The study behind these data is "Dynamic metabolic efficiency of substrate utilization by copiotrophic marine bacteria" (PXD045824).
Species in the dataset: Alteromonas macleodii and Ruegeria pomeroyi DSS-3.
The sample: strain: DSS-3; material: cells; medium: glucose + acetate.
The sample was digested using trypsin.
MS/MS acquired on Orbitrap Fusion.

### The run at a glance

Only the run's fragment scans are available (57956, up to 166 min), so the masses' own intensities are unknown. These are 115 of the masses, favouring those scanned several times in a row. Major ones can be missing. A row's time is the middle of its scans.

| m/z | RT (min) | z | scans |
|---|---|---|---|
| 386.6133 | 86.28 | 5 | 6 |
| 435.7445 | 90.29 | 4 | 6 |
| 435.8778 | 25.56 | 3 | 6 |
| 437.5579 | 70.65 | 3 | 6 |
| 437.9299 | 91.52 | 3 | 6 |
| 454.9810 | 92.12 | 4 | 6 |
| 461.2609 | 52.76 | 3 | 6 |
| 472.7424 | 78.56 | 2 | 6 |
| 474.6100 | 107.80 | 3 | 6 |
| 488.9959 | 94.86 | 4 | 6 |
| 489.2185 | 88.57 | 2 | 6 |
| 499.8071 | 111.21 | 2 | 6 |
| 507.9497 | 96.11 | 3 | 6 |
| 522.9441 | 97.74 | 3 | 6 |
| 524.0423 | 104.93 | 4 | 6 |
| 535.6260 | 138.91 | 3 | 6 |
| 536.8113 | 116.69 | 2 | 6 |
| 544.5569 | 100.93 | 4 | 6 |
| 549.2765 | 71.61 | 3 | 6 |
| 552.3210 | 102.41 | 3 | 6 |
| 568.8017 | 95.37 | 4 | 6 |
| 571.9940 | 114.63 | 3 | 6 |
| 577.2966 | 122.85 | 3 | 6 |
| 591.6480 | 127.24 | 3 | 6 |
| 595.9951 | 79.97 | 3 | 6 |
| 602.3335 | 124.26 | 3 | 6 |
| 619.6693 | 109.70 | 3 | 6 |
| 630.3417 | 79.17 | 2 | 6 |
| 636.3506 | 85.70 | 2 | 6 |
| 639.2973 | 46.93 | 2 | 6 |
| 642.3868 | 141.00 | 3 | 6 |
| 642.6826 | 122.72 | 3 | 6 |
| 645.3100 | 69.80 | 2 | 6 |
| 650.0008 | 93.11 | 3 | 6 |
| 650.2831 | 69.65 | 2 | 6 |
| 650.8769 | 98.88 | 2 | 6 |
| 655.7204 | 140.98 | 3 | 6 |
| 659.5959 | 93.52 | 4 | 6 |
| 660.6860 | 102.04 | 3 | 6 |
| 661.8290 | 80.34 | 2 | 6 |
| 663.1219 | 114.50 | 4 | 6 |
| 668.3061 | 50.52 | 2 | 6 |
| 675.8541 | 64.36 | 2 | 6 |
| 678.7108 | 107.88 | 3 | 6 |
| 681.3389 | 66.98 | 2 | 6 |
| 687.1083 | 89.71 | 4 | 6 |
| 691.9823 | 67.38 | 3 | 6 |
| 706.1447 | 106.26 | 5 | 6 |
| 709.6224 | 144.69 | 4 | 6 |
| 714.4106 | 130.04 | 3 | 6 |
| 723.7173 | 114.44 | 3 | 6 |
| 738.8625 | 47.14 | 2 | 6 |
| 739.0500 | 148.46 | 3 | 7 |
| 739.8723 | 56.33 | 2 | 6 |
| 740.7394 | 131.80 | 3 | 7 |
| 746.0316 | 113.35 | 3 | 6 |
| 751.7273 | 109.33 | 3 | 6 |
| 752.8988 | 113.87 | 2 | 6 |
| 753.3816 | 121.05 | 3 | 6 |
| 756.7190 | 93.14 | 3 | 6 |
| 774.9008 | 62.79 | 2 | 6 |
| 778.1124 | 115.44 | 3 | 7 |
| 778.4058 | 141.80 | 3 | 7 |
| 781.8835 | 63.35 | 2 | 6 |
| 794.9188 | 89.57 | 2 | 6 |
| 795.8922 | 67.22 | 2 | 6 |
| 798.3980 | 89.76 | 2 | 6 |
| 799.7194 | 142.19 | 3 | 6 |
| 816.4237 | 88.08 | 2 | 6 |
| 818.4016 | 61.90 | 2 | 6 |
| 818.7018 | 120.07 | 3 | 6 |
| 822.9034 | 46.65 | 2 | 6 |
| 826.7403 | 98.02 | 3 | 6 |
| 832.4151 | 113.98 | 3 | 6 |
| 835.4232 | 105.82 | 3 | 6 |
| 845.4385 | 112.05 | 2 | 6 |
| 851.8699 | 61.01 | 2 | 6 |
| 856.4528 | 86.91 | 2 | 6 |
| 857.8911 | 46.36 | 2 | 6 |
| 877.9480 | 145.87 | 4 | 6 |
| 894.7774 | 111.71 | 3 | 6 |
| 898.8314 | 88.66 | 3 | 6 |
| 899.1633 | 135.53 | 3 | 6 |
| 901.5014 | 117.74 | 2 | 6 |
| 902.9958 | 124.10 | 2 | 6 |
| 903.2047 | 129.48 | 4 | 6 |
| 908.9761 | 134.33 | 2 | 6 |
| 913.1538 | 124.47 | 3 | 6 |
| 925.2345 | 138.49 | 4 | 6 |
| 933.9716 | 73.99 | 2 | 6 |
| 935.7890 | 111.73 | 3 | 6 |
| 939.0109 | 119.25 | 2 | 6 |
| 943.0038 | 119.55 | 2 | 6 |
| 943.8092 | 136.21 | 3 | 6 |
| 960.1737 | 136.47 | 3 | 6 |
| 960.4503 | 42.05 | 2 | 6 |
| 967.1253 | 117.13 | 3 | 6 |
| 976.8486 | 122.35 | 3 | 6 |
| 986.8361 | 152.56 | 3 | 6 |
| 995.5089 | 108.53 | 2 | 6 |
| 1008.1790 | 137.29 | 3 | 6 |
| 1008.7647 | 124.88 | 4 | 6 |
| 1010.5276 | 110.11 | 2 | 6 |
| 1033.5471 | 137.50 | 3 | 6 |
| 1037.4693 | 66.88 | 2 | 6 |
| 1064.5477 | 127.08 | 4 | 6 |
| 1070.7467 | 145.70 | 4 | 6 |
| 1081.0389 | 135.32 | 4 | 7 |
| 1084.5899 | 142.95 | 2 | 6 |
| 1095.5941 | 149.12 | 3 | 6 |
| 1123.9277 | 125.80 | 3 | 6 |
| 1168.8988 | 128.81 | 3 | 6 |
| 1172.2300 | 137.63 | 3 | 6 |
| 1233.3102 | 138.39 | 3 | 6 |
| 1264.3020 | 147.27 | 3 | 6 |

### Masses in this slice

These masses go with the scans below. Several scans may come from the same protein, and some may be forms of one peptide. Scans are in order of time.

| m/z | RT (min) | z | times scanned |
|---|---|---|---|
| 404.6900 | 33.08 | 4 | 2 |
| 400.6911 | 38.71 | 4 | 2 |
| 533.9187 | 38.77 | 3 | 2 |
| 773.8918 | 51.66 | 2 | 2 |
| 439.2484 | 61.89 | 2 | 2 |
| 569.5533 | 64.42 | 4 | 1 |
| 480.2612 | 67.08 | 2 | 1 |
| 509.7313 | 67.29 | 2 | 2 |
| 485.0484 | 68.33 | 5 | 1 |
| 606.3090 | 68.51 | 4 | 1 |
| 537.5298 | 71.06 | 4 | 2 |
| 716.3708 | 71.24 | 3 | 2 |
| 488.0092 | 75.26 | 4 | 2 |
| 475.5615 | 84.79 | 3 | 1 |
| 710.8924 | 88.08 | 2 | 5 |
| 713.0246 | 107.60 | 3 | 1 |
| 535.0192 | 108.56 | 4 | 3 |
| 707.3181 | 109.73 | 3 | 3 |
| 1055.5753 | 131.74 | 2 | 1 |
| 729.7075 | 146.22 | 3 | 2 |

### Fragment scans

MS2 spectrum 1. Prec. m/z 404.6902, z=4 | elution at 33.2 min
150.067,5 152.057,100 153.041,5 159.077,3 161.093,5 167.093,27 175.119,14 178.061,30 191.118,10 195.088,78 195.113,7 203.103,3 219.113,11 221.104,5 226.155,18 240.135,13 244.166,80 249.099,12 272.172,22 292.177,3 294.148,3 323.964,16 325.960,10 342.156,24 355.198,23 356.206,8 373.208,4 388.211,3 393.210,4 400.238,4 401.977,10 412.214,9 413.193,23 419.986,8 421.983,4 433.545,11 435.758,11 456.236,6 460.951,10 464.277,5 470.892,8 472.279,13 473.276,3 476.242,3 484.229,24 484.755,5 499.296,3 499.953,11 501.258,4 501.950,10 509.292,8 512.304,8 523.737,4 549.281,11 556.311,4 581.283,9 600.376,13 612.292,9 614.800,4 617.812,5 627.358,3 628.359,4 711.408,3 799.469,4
Call: STEHGDDVDRPIM(ox)K
Confidence: probable, 90%
Lower-ranked matches: none close
Source protein: Arginine--tRNA ligase (argS, Q5LQI6)
Marked peaks:
mz,ion
294.148,y2
388.211,y6++
581.283,y10++
433.545,y11+++
549.281,y10-CH4SO++
161.093,a2
Probable second peptide in the scan: GHFAAQKVEPK [z=3] - b2 195.088, y2 244.166, b3 342.156, y3 373.208, b4 413.193, y4 472.279, b5 484.229, y5 600.376, b6 612.292, y7 799.469

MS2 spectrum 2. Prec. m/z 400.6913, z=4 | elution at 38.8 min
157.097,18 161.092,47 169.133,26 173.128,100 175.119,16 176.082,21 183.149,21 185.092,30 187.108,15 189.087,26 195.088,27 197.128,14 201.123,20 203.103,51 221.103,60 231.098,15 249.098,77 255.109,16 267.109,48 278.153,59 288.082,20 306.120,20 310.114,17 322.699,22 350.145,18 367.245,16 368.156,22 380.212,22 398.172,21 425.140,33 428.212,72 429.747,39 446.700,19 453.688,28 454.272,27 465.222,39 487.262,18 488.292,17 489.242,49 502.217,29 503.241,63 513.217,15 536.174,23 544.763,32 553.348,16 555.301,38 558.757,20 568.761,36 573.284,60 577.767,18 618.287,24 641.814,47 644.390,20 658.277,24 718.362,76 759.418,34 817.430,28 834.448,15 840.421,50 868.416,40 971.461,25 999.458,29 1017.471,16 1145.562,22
Relative to scan 1, the neutral mass is about 16.00 Da lighter. Shifted by that mass, divided by the ion's charge: scan 1's y2 to 278.153, y6++ to 380.212, y10++ to 573.284, y11+++ to 428.212.
Call: STEHGDDVDRPIMK
Confidence: confident, 99%
Lower-ranked matches: none close
Source protein: Arginine--tRNA ligase (argS, Q5LQI6)
Marked peaks:
mz,ion
278.153,y2
488.292,y4
644.390,y5
322.699,y5++
759.418,y6
380.212,y6++
429.747,y7++
487.262,y8++
1145.562,y10
573.284,y10++
641.814,y11++
428.212,y11+++
189.087,b2
161.092,a2
288.082,int GDD
310.114,int HGD
350.145,int TEH-H2O
367.245,int RPI
368.156,int TEH
425.140,int HGDD

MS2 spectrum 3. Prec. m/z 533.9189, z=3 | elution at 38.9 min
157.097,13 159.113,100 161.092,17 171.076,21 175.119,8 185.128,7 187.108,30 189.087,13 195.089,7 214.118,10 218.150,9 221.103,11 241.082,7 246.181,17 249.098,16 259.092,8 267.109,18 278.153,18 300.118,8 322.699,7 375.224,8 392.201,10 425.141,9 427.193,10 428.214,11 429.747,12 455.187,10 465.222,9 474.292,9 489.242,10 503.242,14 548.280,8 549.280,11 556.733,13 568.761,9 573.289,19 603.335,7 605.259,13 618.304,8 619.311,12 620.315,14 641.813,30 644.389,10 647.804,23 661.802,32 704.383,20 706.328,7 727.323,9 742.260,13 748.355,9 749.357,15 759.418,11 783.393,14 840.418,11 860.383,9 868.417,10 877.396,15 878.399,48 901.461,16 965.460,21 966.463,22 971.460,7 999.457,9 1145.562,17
The same neutral mass as scan 2, in a different charge state and at about the same time. Shared peaks include scan 2's y5, y5++, y6, y7++, y10, y10++, y11++ and y11+++.
Call: STEHGDDVDRPIMK
Confidence: confident, 99%
Lower-ranked matches: none close
Source protein: Arginine--tRNA ligase (argS, Q5LQI6)
Marked peaks:
mz,ion
278.153,y2
644.389,y5
322.699,y5++
759.418,y6
429.747,y7++
1145.562,y10
573.289,y10++
641.813,y11++
428.214,y11+++
189.087,b2
455.187,b4
742.260,b7
556.733,b10++
605.259,b11++
661.802,b12++
727.323,b13++
171.076,b2-H2O
300.118,b3-H2O
161.092,a2
427.193,a4
425.141,int HGDD
Probable second peptide in the scan: VGGM(ox)TEVEVK [z=2] - b2 157.097, b3 214.118, y2 246.181, y3 375.224, y4 474.292, y5 603.335, y6 704.383, y9 965.460

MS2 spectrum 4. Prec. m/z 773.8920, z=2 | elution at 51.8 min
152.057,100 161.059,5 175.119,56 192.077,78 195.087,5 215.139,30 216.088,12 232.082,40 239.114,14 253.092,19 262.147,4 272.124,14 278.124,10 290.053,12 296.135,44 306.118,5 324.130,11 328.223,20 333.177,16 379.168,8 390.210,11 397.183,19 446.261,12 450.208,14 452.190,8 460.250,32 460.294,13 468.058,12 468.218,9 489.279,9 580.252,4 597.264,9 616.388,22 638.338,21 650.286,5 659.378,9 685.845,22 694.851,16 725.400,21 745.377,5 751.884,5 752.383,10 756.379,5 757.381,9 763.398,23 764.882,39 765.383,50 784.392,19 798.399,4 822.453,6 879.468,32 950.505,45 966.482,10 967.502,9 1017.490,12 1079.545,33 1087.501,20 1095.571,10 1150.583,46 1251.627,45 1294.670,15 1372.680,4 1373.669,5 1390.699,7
Call: RAAEAGIDTSDTALR
Confidence: probable, 90%
Lower-ranked matches: none close
Source protein: Arginine--tRNA ligase (argS, Q5LQI6)
Marked peaks:
mz,ion
175.119,y1
460.294,y4
763.398,y7
1390.699,y14
784.392,b8
1087.501,b11
1372.680,b14
745.377,y7-H2O
1373.669,y14-NH3
764.882,parent-H2O++
765.383,parent-NH3++

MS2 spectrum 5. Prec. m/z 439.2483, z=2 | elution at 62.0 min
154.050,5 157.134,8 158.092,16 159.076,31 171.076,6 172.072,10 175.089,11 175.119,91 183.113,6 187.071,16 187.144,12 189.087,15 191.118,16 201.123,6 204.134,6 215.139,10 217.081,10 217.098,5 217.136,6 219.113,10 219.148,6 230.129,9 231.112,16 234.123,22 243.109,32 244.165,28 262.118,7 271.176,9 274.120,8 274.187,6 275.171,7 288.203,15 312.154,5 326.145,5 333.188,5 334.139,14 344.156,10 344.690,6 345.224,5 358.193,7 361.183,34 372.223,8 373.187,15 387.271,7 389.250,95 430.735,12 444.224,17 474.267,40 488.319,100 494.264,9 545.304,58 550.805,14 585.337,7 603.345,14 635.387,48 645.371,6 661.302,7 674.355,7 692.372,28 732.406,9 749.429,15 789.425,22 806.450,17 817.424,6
Call: AGNFVTLR
Confidence: confident, 99%
Lower-ranked matches: none close
Source protein: Arginine--tRNA ligase (argS, Q5LQI6)
Marked peaks:
mz,ion
175.119,y1
288.203,y2
389.250,y3
488.319,y4
635.387,y5
749.429,y6
806.450,y7
243.109,b3
158.092,y1-NH3
271.176,y2-NH3
372.223,y3-NH3
732.406,y6-NH3
789.425,y7-NH3
430.735,parent-NH3++
172.072,int GN
183.113,int VT-H2O
187.144,int TL-CO
201.123,int VT
215.139,int TL
234.123,int NF-CO
262.118,int NF
Probable second peptide in the scan: DAFAIGER [z=2] - b2 187.071, b3 334.139, y3 361.183, y4 474.267, y5 545.304, y6 692.372

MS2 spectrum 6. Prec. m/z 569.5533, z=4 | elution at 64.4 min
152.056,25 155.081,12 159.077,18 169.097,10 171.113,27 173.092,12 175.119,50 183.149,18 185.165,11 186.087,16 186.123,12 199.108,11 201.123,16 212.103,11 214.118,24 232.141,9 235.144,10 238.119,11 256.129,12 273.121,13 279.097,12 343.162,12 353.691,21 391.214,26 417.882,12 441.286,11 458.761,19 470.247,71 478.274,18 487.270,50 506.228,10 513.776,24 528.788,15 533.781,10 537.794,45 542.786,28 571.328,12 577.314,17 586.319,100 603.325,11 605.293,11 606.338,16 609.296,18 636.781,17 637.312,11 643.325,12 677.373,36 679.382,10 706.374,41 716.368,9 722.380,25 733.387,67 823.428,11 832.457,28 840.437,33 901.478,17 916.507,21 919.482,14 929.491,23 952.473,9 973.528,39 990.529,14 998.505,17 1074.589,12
Call: KVNVEYVSANPTGPLHVGHTR
Confidence: confident, 99%
Lower-ranked matches: none close
Source protein: Arginine--tRNA ligase (argS, Q5LQI6)
Marked peaks:
mz,ion
175.119,y1
470.247,y4
706.374,y6
353.691,y6++
916.507,y8
458.761,y8++
973.528,y9
487.270,y9++
1074.589,y10
537.794,y10++
586.319,y11++
391.214,y11+++
722.380,y14++
716.368,y20+++
441.286,b4
733.387,b6
832.457,b7
919.482,b8
990.529,b9
478.274,y9-H2O++
528.788,y10-H2O++
577.314,y11-H2O++
901.478,b8-H2O
643.325,b12-NH3++
155.081,int GP
159.077,int SA
171.113,int PT-CO
186.087,int AN
186.123,int VN-CO
199.108,int PT
212.103,int NP
214.118,int VN
238.119,int PTG-H2O
256.129,int PTG
273.121,int SAN
343.162,int NVE
506.228,int NVEY
603.325,int PTGPLH

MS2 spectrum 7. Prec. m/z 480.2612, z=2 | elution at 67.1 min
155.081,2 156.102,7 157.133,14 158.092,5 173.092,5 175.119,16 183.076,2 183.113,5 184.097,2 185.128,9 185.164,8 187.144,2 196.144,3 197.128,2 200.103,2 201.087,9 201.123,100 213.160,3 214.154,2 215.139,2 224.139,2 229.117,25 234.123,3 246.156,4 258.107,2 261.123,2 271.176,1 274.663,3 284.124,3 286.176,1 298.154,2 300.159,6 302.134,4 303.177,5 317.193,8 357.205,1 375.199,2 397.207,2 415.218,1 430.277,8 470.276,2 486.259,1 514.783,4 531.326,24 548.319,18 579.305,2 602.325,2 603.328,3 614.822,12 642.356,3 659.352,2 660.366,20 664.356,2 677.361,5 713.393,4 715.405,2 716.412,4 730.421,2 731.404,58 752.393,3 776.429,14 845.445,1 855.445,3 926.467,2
Call: DIAETLAAR
Confidence: confident, 99%
Lower-ranked matches: none close
Source protein: Arginine--tRNA ligase (argS, Q5LQI6)
Marked peaks:
mz,ion
175.119,y1
246.156,y2
317.193,y3
430.277,y4
531.326,y5
660.366,y6
731.404,y7
229.117,b2
158.092,y1-NH3
642.356,y6-H2O
713.393,y7-H2O
201.123,a2
157.133,int IA-CO
173.092,int AE-CO
183.076,int AE-H2O
185.128,int IA
187.144,int TL-CO
197.128,int TL-H2O
201.087,int AE
215.139,int TL
284.124,int AET-H2O
286.176,int TLA
302.134,int AET
415.218,int IAET

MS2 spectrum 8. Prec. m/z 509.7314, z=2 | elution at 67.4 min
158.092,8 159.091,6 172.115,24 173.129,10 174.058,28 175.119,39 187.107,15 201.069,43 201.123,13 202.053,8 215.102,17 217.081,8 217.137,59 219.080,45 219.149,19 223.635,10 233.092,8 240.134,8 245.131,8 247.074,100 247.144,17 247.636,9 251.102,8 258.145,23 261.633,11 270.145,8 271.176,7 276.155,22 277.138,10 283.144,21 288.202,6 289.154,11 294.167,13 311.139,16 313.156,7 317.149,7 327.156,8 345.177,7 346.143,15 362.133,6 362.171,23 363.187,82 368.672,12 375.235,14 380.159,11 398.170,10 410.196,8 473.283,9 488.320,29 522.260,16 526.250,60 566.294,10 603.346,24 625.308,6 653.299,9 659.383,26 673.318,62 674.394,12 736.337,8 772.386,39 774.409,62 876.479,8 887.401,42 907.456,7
Call: MDVFYSEK
Confidence: confident, 99%
Lower-ranked matches: none close
Source protein: Arginine--tRNA ligase (argS, Q5LQI6)
Marked peaks:
mz,ion
276.155,y2
363.187,y3
526.250,y4
673.318,y5
772.386,y6
247.074,b2
346.143,b3
258.145,y2-H2O
345.177,y3-H2O
219.080,a2
362.171,int DVF
380.159,int FYS-H2O
398.170,int FYS

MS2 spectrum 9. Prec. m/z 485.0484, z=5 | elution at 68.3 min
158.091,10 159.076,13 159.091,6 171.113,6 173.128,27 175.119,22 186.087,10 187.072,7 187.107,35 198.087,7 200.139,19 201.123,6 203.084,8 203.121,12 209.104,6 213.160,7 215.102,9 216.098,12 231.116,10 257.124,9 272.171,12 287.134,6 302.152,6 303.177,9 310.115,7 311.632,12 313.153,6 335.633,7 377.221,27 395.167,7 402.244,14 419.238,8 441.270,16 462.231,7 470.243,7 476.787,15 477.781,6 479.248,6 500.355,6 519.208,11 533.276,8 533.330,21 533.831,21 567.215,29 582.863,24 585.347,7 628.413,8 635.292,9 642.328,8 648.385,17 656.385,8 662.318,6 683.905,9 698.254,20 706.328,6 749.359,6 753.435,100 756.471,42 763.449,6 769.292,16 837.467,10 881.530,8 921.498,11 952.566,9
Call: DAAHGDMATNAAMVLAKPAGQKPR
Confidence: confident, 99%
Lower-ranked matches: none close
Source protein: Arginine--tRNA ligase (argS, Q5LQI6)
Marked peaks:
mz,ion
175.119,y1
272.171,y2
585.347,y5
656.385,y6
753.435,y7
377.221,y7++
881.530,y8
441.270,y8++
952.566,y9
476.787,y9++
533.330,y10++
582.863,y11++
648.385,y12++
683.905,y13++
187.072,b2
395.167,b4
198.087,b4++
567.215,b6
698.254,b7
769.292,b8
158.091,y1-NH3
519.208,b11-H2O++
159.076,a2
186.087,int NA
200.139,int AK
203.084,int MA
203.121,int MV-CO
209.104,int AH
213.160,int VL
216.098,int TN
231.116,int MV
257.124,int NAA
287.134,int ATN
302.152,int AMV
310.115,int HGD
533.831,y10++ isotope

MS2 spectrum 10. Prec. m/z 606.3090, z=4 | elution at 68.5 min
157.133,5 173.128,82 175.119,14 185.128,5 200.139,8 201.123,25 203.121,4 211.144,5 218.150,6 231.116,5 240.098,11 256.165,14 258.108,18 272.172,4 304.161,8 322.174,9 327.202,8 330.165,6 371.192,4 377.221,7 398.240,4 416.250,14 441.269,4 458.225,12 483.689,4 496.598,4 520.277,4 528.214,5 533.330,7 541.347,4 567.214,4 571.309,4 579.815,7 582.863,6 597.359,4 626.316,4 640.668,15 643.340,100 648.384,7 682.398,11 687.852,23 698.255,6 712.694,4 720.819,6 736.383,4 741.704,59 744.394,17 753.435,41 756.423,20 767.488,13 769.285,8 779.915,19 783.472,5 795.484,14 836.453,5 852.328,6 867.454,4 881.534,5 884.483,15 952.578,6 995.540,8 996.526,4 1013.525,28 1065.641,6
Call: DAAHGDMATNAAMVLAKPAGQKPR via the M+1 peak
Confidence: confident, 99%
Lower-ranked matches: none close
Source protein: Arginine--tRNA ligase (argS, Q5LQI6)
Marked peaks:
mz,ion
175.119,y1
272.172,y2
753.435,y7
377.221,y7++
881.534,y8
441.269,y8++
533.330,y10++
582.863,y11++
648.384,y12++
258.108,b3
567.214,b6
698.255,b7
769.285,b8
528.214,b11++
240.098,b3-H2O
852.328,b9-H2O
483.689,b10-H2O++

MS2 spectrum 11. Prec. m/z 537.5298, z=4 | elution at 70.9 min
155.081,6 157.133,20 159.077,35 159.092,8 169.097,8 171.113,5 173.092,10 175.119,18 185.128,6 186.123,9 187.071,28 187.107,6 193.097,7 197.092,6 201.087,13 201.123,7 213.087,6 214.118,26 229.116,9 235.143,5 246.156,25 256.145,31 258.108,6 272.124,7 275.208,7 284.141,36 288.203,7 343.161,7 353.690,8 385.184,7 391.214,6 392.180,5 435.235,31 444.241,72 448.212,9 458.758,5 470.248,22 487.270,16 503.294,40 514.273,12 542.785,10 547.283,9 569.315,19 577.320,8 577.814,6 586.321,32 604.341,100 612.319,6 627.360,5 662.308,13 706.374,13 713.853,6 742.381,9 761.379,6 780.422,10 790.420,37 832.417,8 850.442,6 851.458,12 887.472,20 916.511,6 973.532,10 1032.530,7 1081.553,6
Relative to scan 6, the neutral mass is about 128.09 Da lighter. Shared peaks include that scan's y6, y6++, y8, y8++, y9, y9++, y11++ and y11+++.
Call: VNVEYVSANPTGPLHVGHTR
Confidence: probable, 90%
Lower-ranked matches: none close
Source protein: Arginine--tRNA ligase (argS, Q5LQI6)
Marked peaks:
mz,ion
175.119,y1
470.248,y4
569.315,y5
706.374,y6
353.690,y6++
916.511,y8
458.758,y8++
973.532,y9
487.270,y9++
586.321,y11++
391.214,y11+++
214.118,b2
577.320,y11-H2O++
197.092,b2-NH3
186.123,a2
343.161,int NVE
392.180,int VEY
Probable second peptide in the scan: ALGEAHSLAVDVSDAR [z=3] - b2 185.128, y2 246.156, y4 448.212, y5 547.283, y6 662.308, y7 761.379, y8 832.417, b9 850.442, y10 1032.530

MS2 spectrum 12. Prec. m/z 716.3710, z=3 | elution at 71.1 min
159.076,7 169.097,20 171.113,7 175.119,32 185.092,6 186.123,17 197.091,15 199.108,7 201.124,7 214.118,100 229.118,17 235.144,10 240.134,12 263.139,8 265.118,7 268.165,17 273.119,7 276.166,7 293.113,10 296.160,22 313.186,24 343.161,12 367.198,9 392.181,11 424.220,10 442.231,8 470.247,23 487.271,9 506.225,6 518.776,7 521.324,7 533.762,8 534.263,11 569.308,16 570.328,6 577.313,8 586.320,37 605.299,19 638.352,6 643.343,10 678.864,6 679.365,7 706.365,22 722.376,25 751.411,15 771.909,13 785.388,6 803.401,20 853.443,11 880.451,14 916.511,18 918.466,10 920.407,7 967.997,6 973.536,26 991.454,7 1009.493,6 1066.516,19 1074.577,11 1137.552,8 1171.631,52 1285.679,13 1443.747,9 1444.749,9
The same neutral mass as scan 11, at another charge and at about the same time. Shared peaks include that scan's y1, y4, y5, y6, y8, y9, y9++ and y11++.
Call: VNVEYVSANPTGPLHVGHTR
Confidence: confident, 99%
Lower-ranked matches: none close
Source protein: Arginine--tRNA ligase (argS, Q5LQI6)
Marked peaks:
mz,ion
175.119,y1
276.166,y2
470.247,y4
569.308,y5
706.365,y6
916.511,y8
973.536,y9
487.271,y9++
1074.577,y10
1171.631,y11
586.320,y11++
1285.679,y12
643.343,y12++
678.864,y13++
1443.747,y14
722.376,y14++
771.909,y15++
853.443,y16++
214.118,b2
313.186,b3
442.231,b4
605.299,b5
577.313,y11-H2O++
197.091,b2-NH3
296.160,b3-NH3
424.220,b4-H2O
186.123,a2
159.076,int SA
171.113,int PT-CO
199.108,int PT
201.124,int VE-CO
229.118,int VE
235.144,int YV-CO
263.139,int YV
265.118,int EY-CO
268.165,int GPL
273.119,int SAN
293.113,int EY
343.161,int NVE
392.181,int VEY
506.225,int NVEY
679.365,y13++ isotope
1444.749,y14 isotope

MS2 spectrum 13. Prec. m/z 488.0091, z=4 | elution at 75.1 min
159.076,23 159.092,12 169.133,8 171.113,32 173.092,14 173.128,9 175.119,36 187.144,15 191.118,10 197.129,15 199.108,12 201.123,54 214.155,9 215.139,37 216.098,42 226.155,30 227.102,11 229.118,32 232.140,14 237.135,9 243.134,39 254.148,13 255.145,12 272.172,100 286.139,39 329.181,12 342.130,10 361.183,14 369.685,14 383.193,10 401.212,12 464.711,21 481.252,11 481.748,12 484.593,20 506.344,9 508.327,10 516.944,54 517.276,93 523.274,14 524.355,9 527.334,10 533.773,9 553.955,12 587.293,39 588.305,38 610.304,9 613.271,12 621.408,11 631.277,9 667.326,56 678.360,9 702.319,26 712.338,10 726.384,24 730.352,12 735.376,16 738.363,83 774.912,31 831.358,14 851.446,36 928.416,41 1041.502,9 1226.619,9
Call: GTLEPPKGKLPEDWEPR
Confidence: confident, 99%
Lower-ranked matches: none close
Source protein: Arginine--tRNA ligase (argS, Q5LQI6)
Marked peaks:
mz,ion
175.119,y1
272.172,y2
401.212,y3
587.293,y4
702.319,y5
831.358,y6
928.416,y7
464.711,y7++
1041.502,y8
1226.619,y10
726.384,y12++
484.593,y12+++
159.076,b2
774.912,b14++
516.944,b14+++
255.145,y2-NH3
254.148,b3-H2O
383.193,b4-H2O
342.130,int PED
508.327,int PPKGK
524.355,int PKGKL
621.408,int PPKGKL
159.092,imm. W
517.276,b14+++ isotope
Probable second peptide in the scan: GLDLSQIAGSGPHGR [z=3] - b2 171.113, y2 232.140, b3 286.139, y5 523.274, y6 610.304, y7 667.326, y8 738.363, y9 851.446

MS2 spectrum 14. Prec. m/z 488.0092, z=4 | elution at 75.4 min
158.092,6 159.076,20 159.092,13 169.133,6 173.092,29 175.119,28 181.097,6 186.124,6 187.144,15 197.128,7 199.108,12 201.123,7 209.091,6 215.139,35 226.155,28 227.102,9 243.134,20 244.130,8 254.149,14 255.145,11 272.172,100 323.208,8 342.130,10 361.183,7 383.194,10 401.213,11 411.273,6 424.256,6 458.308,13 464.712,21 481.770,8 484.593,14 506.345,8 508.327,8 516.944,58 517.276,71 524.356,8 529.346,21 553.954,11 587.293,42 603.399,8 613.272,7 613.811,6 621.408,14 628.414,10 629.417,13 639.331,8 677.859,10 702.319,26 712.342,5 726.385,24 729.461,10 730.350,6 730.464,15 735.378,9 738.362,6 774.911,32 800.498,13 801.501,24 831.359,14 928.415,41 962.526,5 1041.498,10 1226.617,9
The same precursor as scan 13 and at about the same time. Recurring here: that scan's y5, y6, y7, y7++, y8, y10, y12++ and y12+++.
Call: GTLEPPKGKLPEDWEPR
Confidence: confident, 99%
Lower-ranked matches: none close
Source protein: Arginine--tRNA ligase (argS, Q5LQI6)
Marked peaks:
mz,ion
175.119,y1
272.172,y2
401.213,y3
587.293,y4
702.319,y5
831.359,y6
928.415,y7
464.712,y7++
1041.498,y8
1226.617,y10
613.811,y10++
677.859,y11++
726.385,y12++
484.593,y12+++
159.076,b2
774.911,b14++
516.944,b14+++
158.092,y1-NH3
255.145,y2-NH3
254.149,b3-H2O
383.194,b4-H2O
186.124,int KG
187.144,int TL-CO
197.128,int TL-H2O
199.108,int EP-CO
209.091,int EP-H2O
215.139,int TL
226.155,int PK
227.102,int EP
243.134,int LE
323.208,int PPK
342.130,int PED
411.273,int PKGK
508.327,int PPKGK
524.356,int PKGKL
621.408,int PPKGKL
159.092,imm. W
517.276,b14+++ isotope
Probable second peptide in the scan: TAATVAGLLR [z=2] - b2 173.092, b3 244.130, y4 458.308, y5 529.346, y6 628.414, y7 729.461, y8 800.498

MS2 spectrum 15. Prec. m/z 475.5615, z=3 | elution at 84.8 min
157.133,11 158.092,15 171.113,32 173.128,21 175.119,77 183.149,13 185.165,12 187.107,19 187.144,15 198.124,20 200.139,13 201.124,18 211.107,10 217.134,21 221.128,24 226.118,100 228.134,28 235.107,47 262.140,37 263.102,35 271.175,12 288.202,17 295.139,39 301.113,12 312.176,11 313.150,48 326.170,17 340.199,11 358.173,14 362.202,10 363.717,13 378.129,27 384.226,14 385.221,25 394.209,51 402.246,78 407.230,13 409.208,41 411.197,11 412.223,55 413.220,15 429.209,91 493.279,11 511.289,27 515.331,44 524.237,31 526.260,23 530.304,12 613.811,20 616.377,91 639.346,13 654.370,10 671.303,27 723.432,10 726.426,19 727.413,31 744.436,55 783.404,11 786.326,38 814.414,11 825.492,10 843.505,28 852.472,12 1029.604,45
Call: KNDAPLDFDFDK
Confidence: confident, 99%
Lower-ranked matches: none close
Source protein: Arginine--tRNA ligase (argS, Q5LQI6)
Marked peaks:
mz,ion
262.140,y2
409.208,y3
524.237,y4
671.303,y5
786.326,y6
358.173,b3
429.209,b4
526.260,b5
639.346,b6
226.118,b2-NH3
411.197,b4-H2O
301.113,int NDA
326.170,int PLD
378.129,int DFD
Probable second peptide in the scan: AVPQSVVQTINIR [z=3] - b2 171.113, y1 175.119, y2 288.202, y3 402.246, y4 515.331, y5 616.377, y6 744.436, y7 843.505, y9 1029.604

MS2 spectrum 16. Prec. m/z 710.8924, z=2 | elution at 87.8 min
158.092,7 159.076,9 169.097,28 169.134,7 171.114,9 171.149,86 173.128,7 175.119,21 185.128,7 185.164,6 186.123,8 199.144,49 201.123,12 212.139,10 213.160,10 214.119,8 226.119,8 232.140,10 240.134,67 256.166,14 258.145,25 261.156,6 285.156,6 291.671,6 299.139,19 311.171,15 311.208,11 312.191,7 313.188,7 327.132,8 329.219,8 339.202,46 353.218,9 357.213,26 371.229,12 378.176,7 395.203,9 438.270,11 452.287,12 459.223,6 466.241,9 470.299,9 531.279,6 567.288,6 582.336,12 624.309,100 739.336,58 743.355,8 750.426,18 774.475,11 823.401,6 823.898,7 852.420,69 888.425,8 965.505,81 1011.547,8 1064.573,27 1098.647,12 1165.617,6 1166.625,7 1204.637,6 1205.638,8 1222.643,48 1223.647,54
Call: VVGTVLLDGTAYGR
Confidence: confident, 99%
Lower-ranked matches: none close
Source protein: Arginine--tRNA ligase (argS, Q5LQI6)
Marked peaks:
mz,ion
175.119,y1
232.140,y2
395.203,y3
466.241,y4
567.288,y5
624.309,y6
739.336,y7
852.420,y8
965.505,y9
1064.573,y10
1165.617,y11
1222.643,y12
199.144,b2
256.166,b3
357.213,b4
158.092,y1-NH3
378.176,y3-NH3
1204.637,y12-H2O
339.202,b4-H2O
438.270,b5-H2O
171.149,a2
329.219,a4
159.076,int GT
173.128,int TV-CO
185.164,int VL-CO
201.123,int TV
213.160,int VL
240.134,int VGT-H2O
258.145,int VGT
371.229,int GTVL
1166.625,y11 isotope
1205.638,y12-H2O isotope
1223.647,y12 isotope

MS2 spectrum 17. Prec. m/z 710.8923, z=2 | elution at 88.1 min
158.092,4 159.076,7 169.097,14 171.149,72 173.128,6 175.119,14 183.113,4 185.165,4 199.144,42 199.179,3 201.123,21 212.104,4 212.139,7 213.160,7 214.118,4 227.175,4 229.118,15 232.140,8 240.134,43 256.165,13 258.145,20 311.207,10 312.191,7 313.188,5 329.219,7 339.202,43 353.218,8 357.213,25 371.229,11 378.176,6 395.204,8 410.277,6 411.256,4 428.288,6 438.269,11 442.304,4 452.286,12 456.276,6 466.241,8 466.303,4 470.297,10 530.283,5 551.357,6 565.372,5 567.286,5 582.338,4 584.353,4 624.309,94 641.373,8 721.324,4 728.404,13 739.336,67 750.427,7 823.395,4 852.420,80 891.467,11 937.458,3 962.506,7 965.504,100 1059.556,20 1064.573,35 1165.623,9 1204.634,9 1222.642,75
The same precursor as scan 16 and at about the same time. Shared peaks include scan 16's y5, y6, y7, y8, y9, y10, y11 and y12.
Call: VVGTVLLDGTAYGR
Confidence: confident, 99%
Lower-ranked matches: none close
Source protein: Arginine--tRNA ligase (argS, Q5LQI6)
Marked peaks:
mz,ion
175.119,y1
232.140,y2
395.204,y3
466.241,y4
567.286,y5
624.309,y6
739.336,y7
852.420,y8
965.504,y9
1064.573,y10
1165.623,y11
1222.642,y12
199.144,b2
256.165,b3
357.213,b4
456.276,b5
158.092,y1-NH3
378.176,y3-NH3
721.324,y7-H2O
1204.634,y12-H2O
339.202,b4-H2O
438.269,b5-H2O
551.357,b6-H2O
171.149,a2
329.219,a4
428.288,a5
159.076,int GT
173.128,int TV-CO
183.113,int TV-H2O
185.165,int VL-CO
199.179,int LL-CO
201.123,int TV
213.160,int VL
227.175,int LL
229.118,int LD
240.134,int VGT-H2O
258.145,int VGT
371.229,int GTVL

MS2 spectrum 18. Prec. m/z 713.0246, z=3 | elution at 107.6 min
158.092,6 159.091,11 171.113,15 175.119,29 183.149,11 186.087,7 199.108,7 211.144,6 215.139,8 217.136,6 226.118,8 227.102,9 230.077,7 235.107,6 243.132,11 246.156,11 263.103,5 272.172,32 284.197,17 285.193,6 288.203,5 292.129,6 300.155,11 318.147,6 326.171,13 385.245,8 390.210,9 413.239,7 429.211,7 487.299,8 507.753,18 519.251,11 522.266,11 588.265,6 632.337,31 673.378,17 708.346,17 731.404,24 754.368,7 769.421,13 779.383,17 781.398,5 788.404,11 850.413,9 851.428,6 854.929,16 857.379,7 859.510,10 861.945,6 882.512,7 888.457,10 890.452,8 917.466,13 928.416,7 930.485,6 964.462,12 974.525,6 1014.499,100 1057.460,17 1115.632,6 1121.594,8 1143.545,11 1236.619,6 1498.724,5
Relative to scan 15, the neutral mass is about 712.39 Da heavier. Recurring here: scan 15's b4. Shifted by that mass: that scan's y2 to 974.525 (y8 here), y3 to 1121.594 (y9 here), y4 to 1236.619 (y10 here), y6 to 1498.724 (y12 here).
Call: KNDAPLDFDFDKVLEQSR
Confidence: confident, 99%
Lower-ranked matches: none close
Source protein: Arginine--tRNA ligase (argS, Q5LQI6)
Marked peaks:
mz,ion
175.119,y1
390.210,y3
519.251,y4
632.337,y5
731.404,y6
974.525,y8
1121.594,y9
1236.619,y10
1498.724,y12
854.929,y14++
890.452,y15++
429.211,b4
754.368,b7
158.092,y1-NH3
226.118,b2-NH3
326.171,int PLD
588.265,int PLDFD
Probable second peptide in the scan: LGLEPEDWAQLR [z=2] - b2 171.113, b3 284.197, y2 288.203, b4 413.239, y4 487.299, y5 673.378, y6 788.404, y8 1014.499, y9 1143.545

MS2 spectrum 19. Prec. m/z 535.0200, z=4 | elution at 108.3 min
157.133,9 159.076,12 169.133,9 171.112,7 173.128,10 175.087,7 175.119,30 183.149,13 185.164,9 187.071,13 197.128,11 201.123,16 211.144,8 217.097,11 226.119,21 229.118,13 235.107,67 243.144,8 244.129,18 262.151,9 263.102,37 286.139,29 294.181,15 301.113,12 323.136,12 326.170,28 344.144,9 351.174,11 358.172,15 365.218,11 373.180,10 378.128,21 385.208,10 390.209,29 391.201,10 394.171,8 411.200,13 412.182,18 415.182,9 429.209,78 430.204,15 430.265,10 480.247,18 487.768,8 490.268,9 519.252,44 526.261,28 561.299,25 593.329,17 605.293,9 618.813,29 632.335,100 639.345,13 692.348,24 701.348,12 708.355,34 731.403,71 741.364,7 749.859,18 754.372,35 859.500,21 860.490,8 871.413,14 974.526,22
The same neutral mass as scan 18, in a different charge state. The peaks in common include scan 18's b4, b7, y1, y3, y4, y5, y6 and y8.
Call: KNDAPLDFDFDKVLEQSR
Confidence: confident, 99%
Lower-ranked matches: none close
Source protein: Arginine--tRNA ligase (argS, Q5LQI6)
Marked peaks:
mz,ion
175.119,y1
262.151,y2
390.209,y3
519.252,y4
632.335,y5
731.403,y6
859.500,y7
974.526,y8
487.768,y8++
561.299,y9++
618.813,y10++
692.348,y11++
749.859,y12++
243.144,b2
358.172,b3
429.209,b4
526.261,b5
639.345,b6
754.372,b7
373.180,y3-NH3
226.119,b2-NH3
411.200,b4-H2O
412.182,b4-NH3
159.076,int DA-CO
183.149,int PL-CO
187.071,int DA
201.123,int LD-CO
211.144,int PL
229.118,int LD
235.107,int DF-CO
244.129,int DK
263.102,int DF
301.113,int NDA
326.170,int PLD
378.128,int DFD
490.268,int FDKV

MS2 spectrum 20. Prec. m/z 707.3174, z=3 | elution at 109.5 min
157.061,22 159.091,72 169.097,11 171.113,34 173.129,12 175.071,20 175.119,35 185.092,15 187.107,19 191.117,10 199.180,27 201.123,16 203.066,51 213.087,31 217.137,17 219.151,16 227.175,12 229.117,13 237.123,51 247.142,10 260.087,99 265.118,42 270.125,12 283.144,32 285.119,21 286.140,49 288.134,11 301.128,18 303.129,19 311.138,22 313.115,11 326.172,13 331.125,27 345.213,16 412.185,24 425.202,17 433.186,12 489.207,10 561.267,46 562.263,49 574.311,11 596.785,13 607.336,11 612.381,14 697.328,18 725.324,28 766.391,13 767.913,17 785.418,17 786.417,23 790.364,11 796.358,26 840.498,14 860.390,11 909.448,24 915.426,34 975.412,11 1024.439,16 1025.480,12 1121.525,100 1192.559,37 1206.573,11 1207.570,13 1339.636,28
Call: SDGAWTYFAPDIAYHYDK
Confidence: confident, 99%
Lower-ranked matches: none close
Source protein: Arginine--tRNA ligase (argS, Q5LQI6)
Marked peaks:
mz,ion
425.202,y3
562.263,y4
725.324,y5
796.358,y6
909.448,y7
1121.525,y9
561.267,y9++
1192.559,y10
596.785,y10++
1339.636,y11
203.066,b2
260.087,b3
331.125,b4
313.115,b4-H2O
175.071,a2
303.129,a4
169.097,int AP
185.092,int PD-CO
201.123,int DI-CO
213.087,int PD
229.117,int DI
237.123,int TY-CO
265.118,int TY
270.125,int WT-H2O
283.144,int YF-CO
288.134,int WT
301.128,int YH
311.138,int YF
326.172,int PDI
412.185,int TYF
697.328,int PDIAYH
159.091,imm. W

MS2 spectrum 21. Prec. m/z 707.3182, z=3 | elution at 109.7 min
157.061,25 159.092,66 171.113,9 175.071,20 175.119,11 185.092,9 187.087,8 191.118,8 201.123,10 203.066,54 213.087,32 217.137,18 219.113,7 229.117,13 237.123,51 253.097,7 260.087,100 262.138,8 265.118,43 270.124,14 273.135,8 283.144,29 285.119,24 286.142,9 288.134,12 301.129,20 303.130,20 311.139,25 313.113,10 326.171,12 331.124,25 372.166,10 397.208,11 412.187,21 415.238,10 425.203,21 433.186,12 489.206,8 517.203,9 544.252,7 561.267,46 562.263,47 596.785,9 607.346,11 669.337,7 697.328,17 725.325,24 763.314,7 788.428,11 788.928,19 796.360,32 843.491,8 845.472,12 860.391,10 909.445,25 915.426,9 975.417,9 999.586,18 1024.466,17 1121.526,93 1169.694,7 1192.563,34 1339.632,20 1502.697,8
The same precursor as scan 20 and at about the same time. Recurring here: scan 20's y5, y6, y7, y9, y9++, y10, y10++ and y11.
Call: SDGAWTYFAPDIAYHYDK
Confidence: confident, 99%
Lower-ranked matches: none close
Source protein: Arginine--tRNA ligase (argS, Q5LQI6)
Marked peaks:
mz,ion
262.138,y2
425.203,y3
562.263,y4
725.325,y5
796.360,y6
909.445,y7
1024.466,y8
1121.526,y9
561.267,y9++
1192.563,y10
596.785,y10++
1339.632,y11
1502.697,y12
203.066,b2
260.087,b3
331.124,b4
517.203,b5
544.252,y4-H2O
313.113,b4-H2O
175.071,a2
303.130,a4
489.206,a5
185.092,int PD-CO
191.118,int FA-CO
201.123,int DI-CO
213.087,int PD
219.113,int FA
229.117,int DI
237.123,int TY-CO
265.118,int TY
270.124,int WT-H2O
273.135,int YH-CO
283.144,int YF-CO
288.134,int WT
301.129,int YH
311.139,int YF
326.171,int PDI
372.166,int AYH
397.208,int APDI
412.187,int TYF
697.328,int PDIAYH
159.092,imm. W

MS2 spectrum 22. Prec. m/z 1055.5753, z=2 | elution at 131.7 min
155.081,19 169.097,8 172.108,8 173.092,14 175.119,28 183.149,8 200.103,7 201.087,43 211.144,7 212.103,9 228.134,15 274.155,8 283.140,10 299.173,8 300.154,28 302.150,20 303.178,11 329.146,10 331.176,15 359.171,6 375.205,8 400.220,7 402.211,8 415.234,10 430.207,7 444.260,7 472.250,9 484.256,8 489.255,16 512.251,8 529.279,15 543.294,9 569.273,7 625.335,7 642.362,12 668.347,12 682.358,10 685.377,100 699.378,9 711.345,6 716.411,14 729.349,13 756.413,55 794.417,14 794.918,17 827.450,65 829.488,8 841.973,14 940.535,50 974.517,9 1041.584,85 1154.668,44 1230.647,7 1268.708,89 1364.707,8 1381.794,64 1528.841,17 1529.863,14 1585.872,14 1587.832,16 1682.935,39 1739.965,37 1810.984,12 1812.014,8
Call: AEVAGPGFLNLTLAAPVWQR
Confidence: confident, 99%
Lower-ranked matches: none close
Source protein: Arginine--tRNA ligase (argS, Q5LQI6)
Marked peaks:
mz,ion
175.119,y1
303.178,y2
489.255,y3
685.377,y5
756.413,y6
827.450,y7
940.535,y8
1041.584,y9
1154.668,y10
1268.708,y11
1381.794,y12
1585.872,y14
1682.935,y15
841.973,y15++
1739.965,y16
1810.984,y17
201.087,b2
300.154,b3
729.349,b8
668.347,y5-NH3
711.345,b8-H2O
173.092,a2
155.081,int GP
169.097,int AP
212.103,int GPG
228.134,int LN
283.140,int AGPG
302.150,int PGF
359.171,int GPGF
415.234,int PGFL
529.279,int PGFLN
642.362,int PGFLNL

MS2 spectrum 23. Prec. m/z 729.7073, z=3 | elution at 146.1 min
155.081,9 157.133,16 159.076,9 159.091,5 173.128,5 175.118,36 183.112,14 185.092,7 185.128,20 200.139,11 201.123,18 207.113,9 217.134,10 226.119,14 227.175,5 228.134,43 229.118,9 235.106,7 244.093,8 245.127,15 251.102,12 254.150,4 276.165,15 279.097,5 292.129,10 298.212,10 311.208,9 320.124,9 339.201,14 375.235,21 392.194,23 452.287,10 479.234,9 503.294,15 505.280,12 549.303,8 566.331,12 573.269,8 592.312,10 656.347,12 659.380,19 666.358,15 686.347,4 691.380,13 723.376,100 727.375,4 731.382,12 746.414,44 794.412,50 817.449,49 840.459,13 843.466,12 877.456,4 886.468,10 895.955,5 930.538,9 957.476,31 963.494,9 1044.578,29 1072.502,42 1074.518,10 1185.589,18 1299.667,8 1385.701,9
Call: GAVFGDALASLLDYAGYQVTR
Confidence: confident, 99%
Lower-ranked matches: none close
Source protein: Arginine--tRNA ligase (argS, Q5LQI6)
Marked peaks:
mz,ion
175.118,y1
276.165,y2
375.235,y3
503.294,y4
666.358,y5
723.376,y6
794.412,y7
957.476,y8
1072.502,y9
1185.589,y10
1385.701,y12
228.134,b3
200.139,a3
157.133,int AL-CO
159.076,int AS
173.128,int SL-CO
183.112,int SL-H2O
185.128,int AL
201.123,int SL
207.113,int YA-CO
227.175,int LL
229.118,int LD
235.106,int YA
244.093,int GDA
251.102,int DY-CO
279.097,int DY
292.129,int YQ
320.124,int FGD
Probable second peptide in the scan: VSPFFIPGALINLASGQVSIR [z=3] - y6 659.380, b6 691.380, y7 746.414, y8 817.449, y9 930.538, y10 1044.578

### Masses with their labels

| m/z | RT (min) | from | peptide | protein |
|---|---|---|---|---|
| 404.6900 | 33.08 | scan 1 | STEHGDDVDRPIM(ox)K | argS |
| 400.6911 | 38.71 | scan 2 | STEHGDDVDRPIMK | argS |
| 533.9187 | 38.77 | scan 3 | STEHGDDVDRPIMK | argS |
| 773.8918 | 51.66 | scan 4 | RAAEAGIDTSDTALR | argS |
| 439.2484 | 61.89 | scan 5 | AGNFVTLR | argS |
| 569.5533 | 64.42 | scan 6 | KVNVEYVSANPTGPLHVGHTR | argS |
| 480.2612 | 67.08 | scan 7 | DIAETLAAR | argS |
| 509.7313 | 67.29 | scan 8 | MDVFYSEK | argS |
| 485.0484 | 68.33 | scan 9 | DAAHGDMATNAAMVLAKPAGQKPR | argS |
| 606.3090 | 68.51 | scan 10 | DAAHGDMATNAAMVLAKPAGQKPR via the M+1 peak | argS |
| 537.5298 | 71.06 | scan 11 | VNVEYVSANPTGPLHVGHTR | argS |
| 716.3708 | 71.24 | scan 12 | VNVEYVSANPTGPLHVGHTR | argS |
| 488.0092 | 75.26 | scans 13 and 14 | GTLEPPKGKLPEDWEPR | argS |
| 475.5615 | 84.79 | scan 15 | KNDAPLDFDFDK | argS |
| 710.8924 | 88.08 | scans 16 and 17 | VVGTVLLDGTAYGR | argS |
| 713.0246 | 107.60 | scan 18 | KNDAPLDFDFDKVLEQSR | argS |
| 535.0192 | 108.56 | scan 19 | KNDAPLDFDFDKVLEQSR | argS |
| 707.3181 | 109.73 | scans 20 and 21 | SDGAWTYFAPDIAYHYDK | argS |
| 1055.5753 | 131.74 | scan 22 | AEVAGPGFLNLTLAAPVWQR | argS |
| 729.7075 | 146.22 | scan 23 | GAVFGDALASLLDYAGYQVTR | argS |

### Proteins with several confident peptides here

- Scans 1, 2, 3, 4, 5, 6, 7, 8, 9, 10, 11, 12, 13, 14, 15, 16, 17, 18, 19, 20, 21, 22 and 23: 15 peptides of Arginine--tRNA ligase (argS, Q5LQI6). These scans cover residues 40-72, 82-115, 123-164, 256-263, 287-303, 310-341, 401-408, 427-444 and 464-478 of its 581 residues.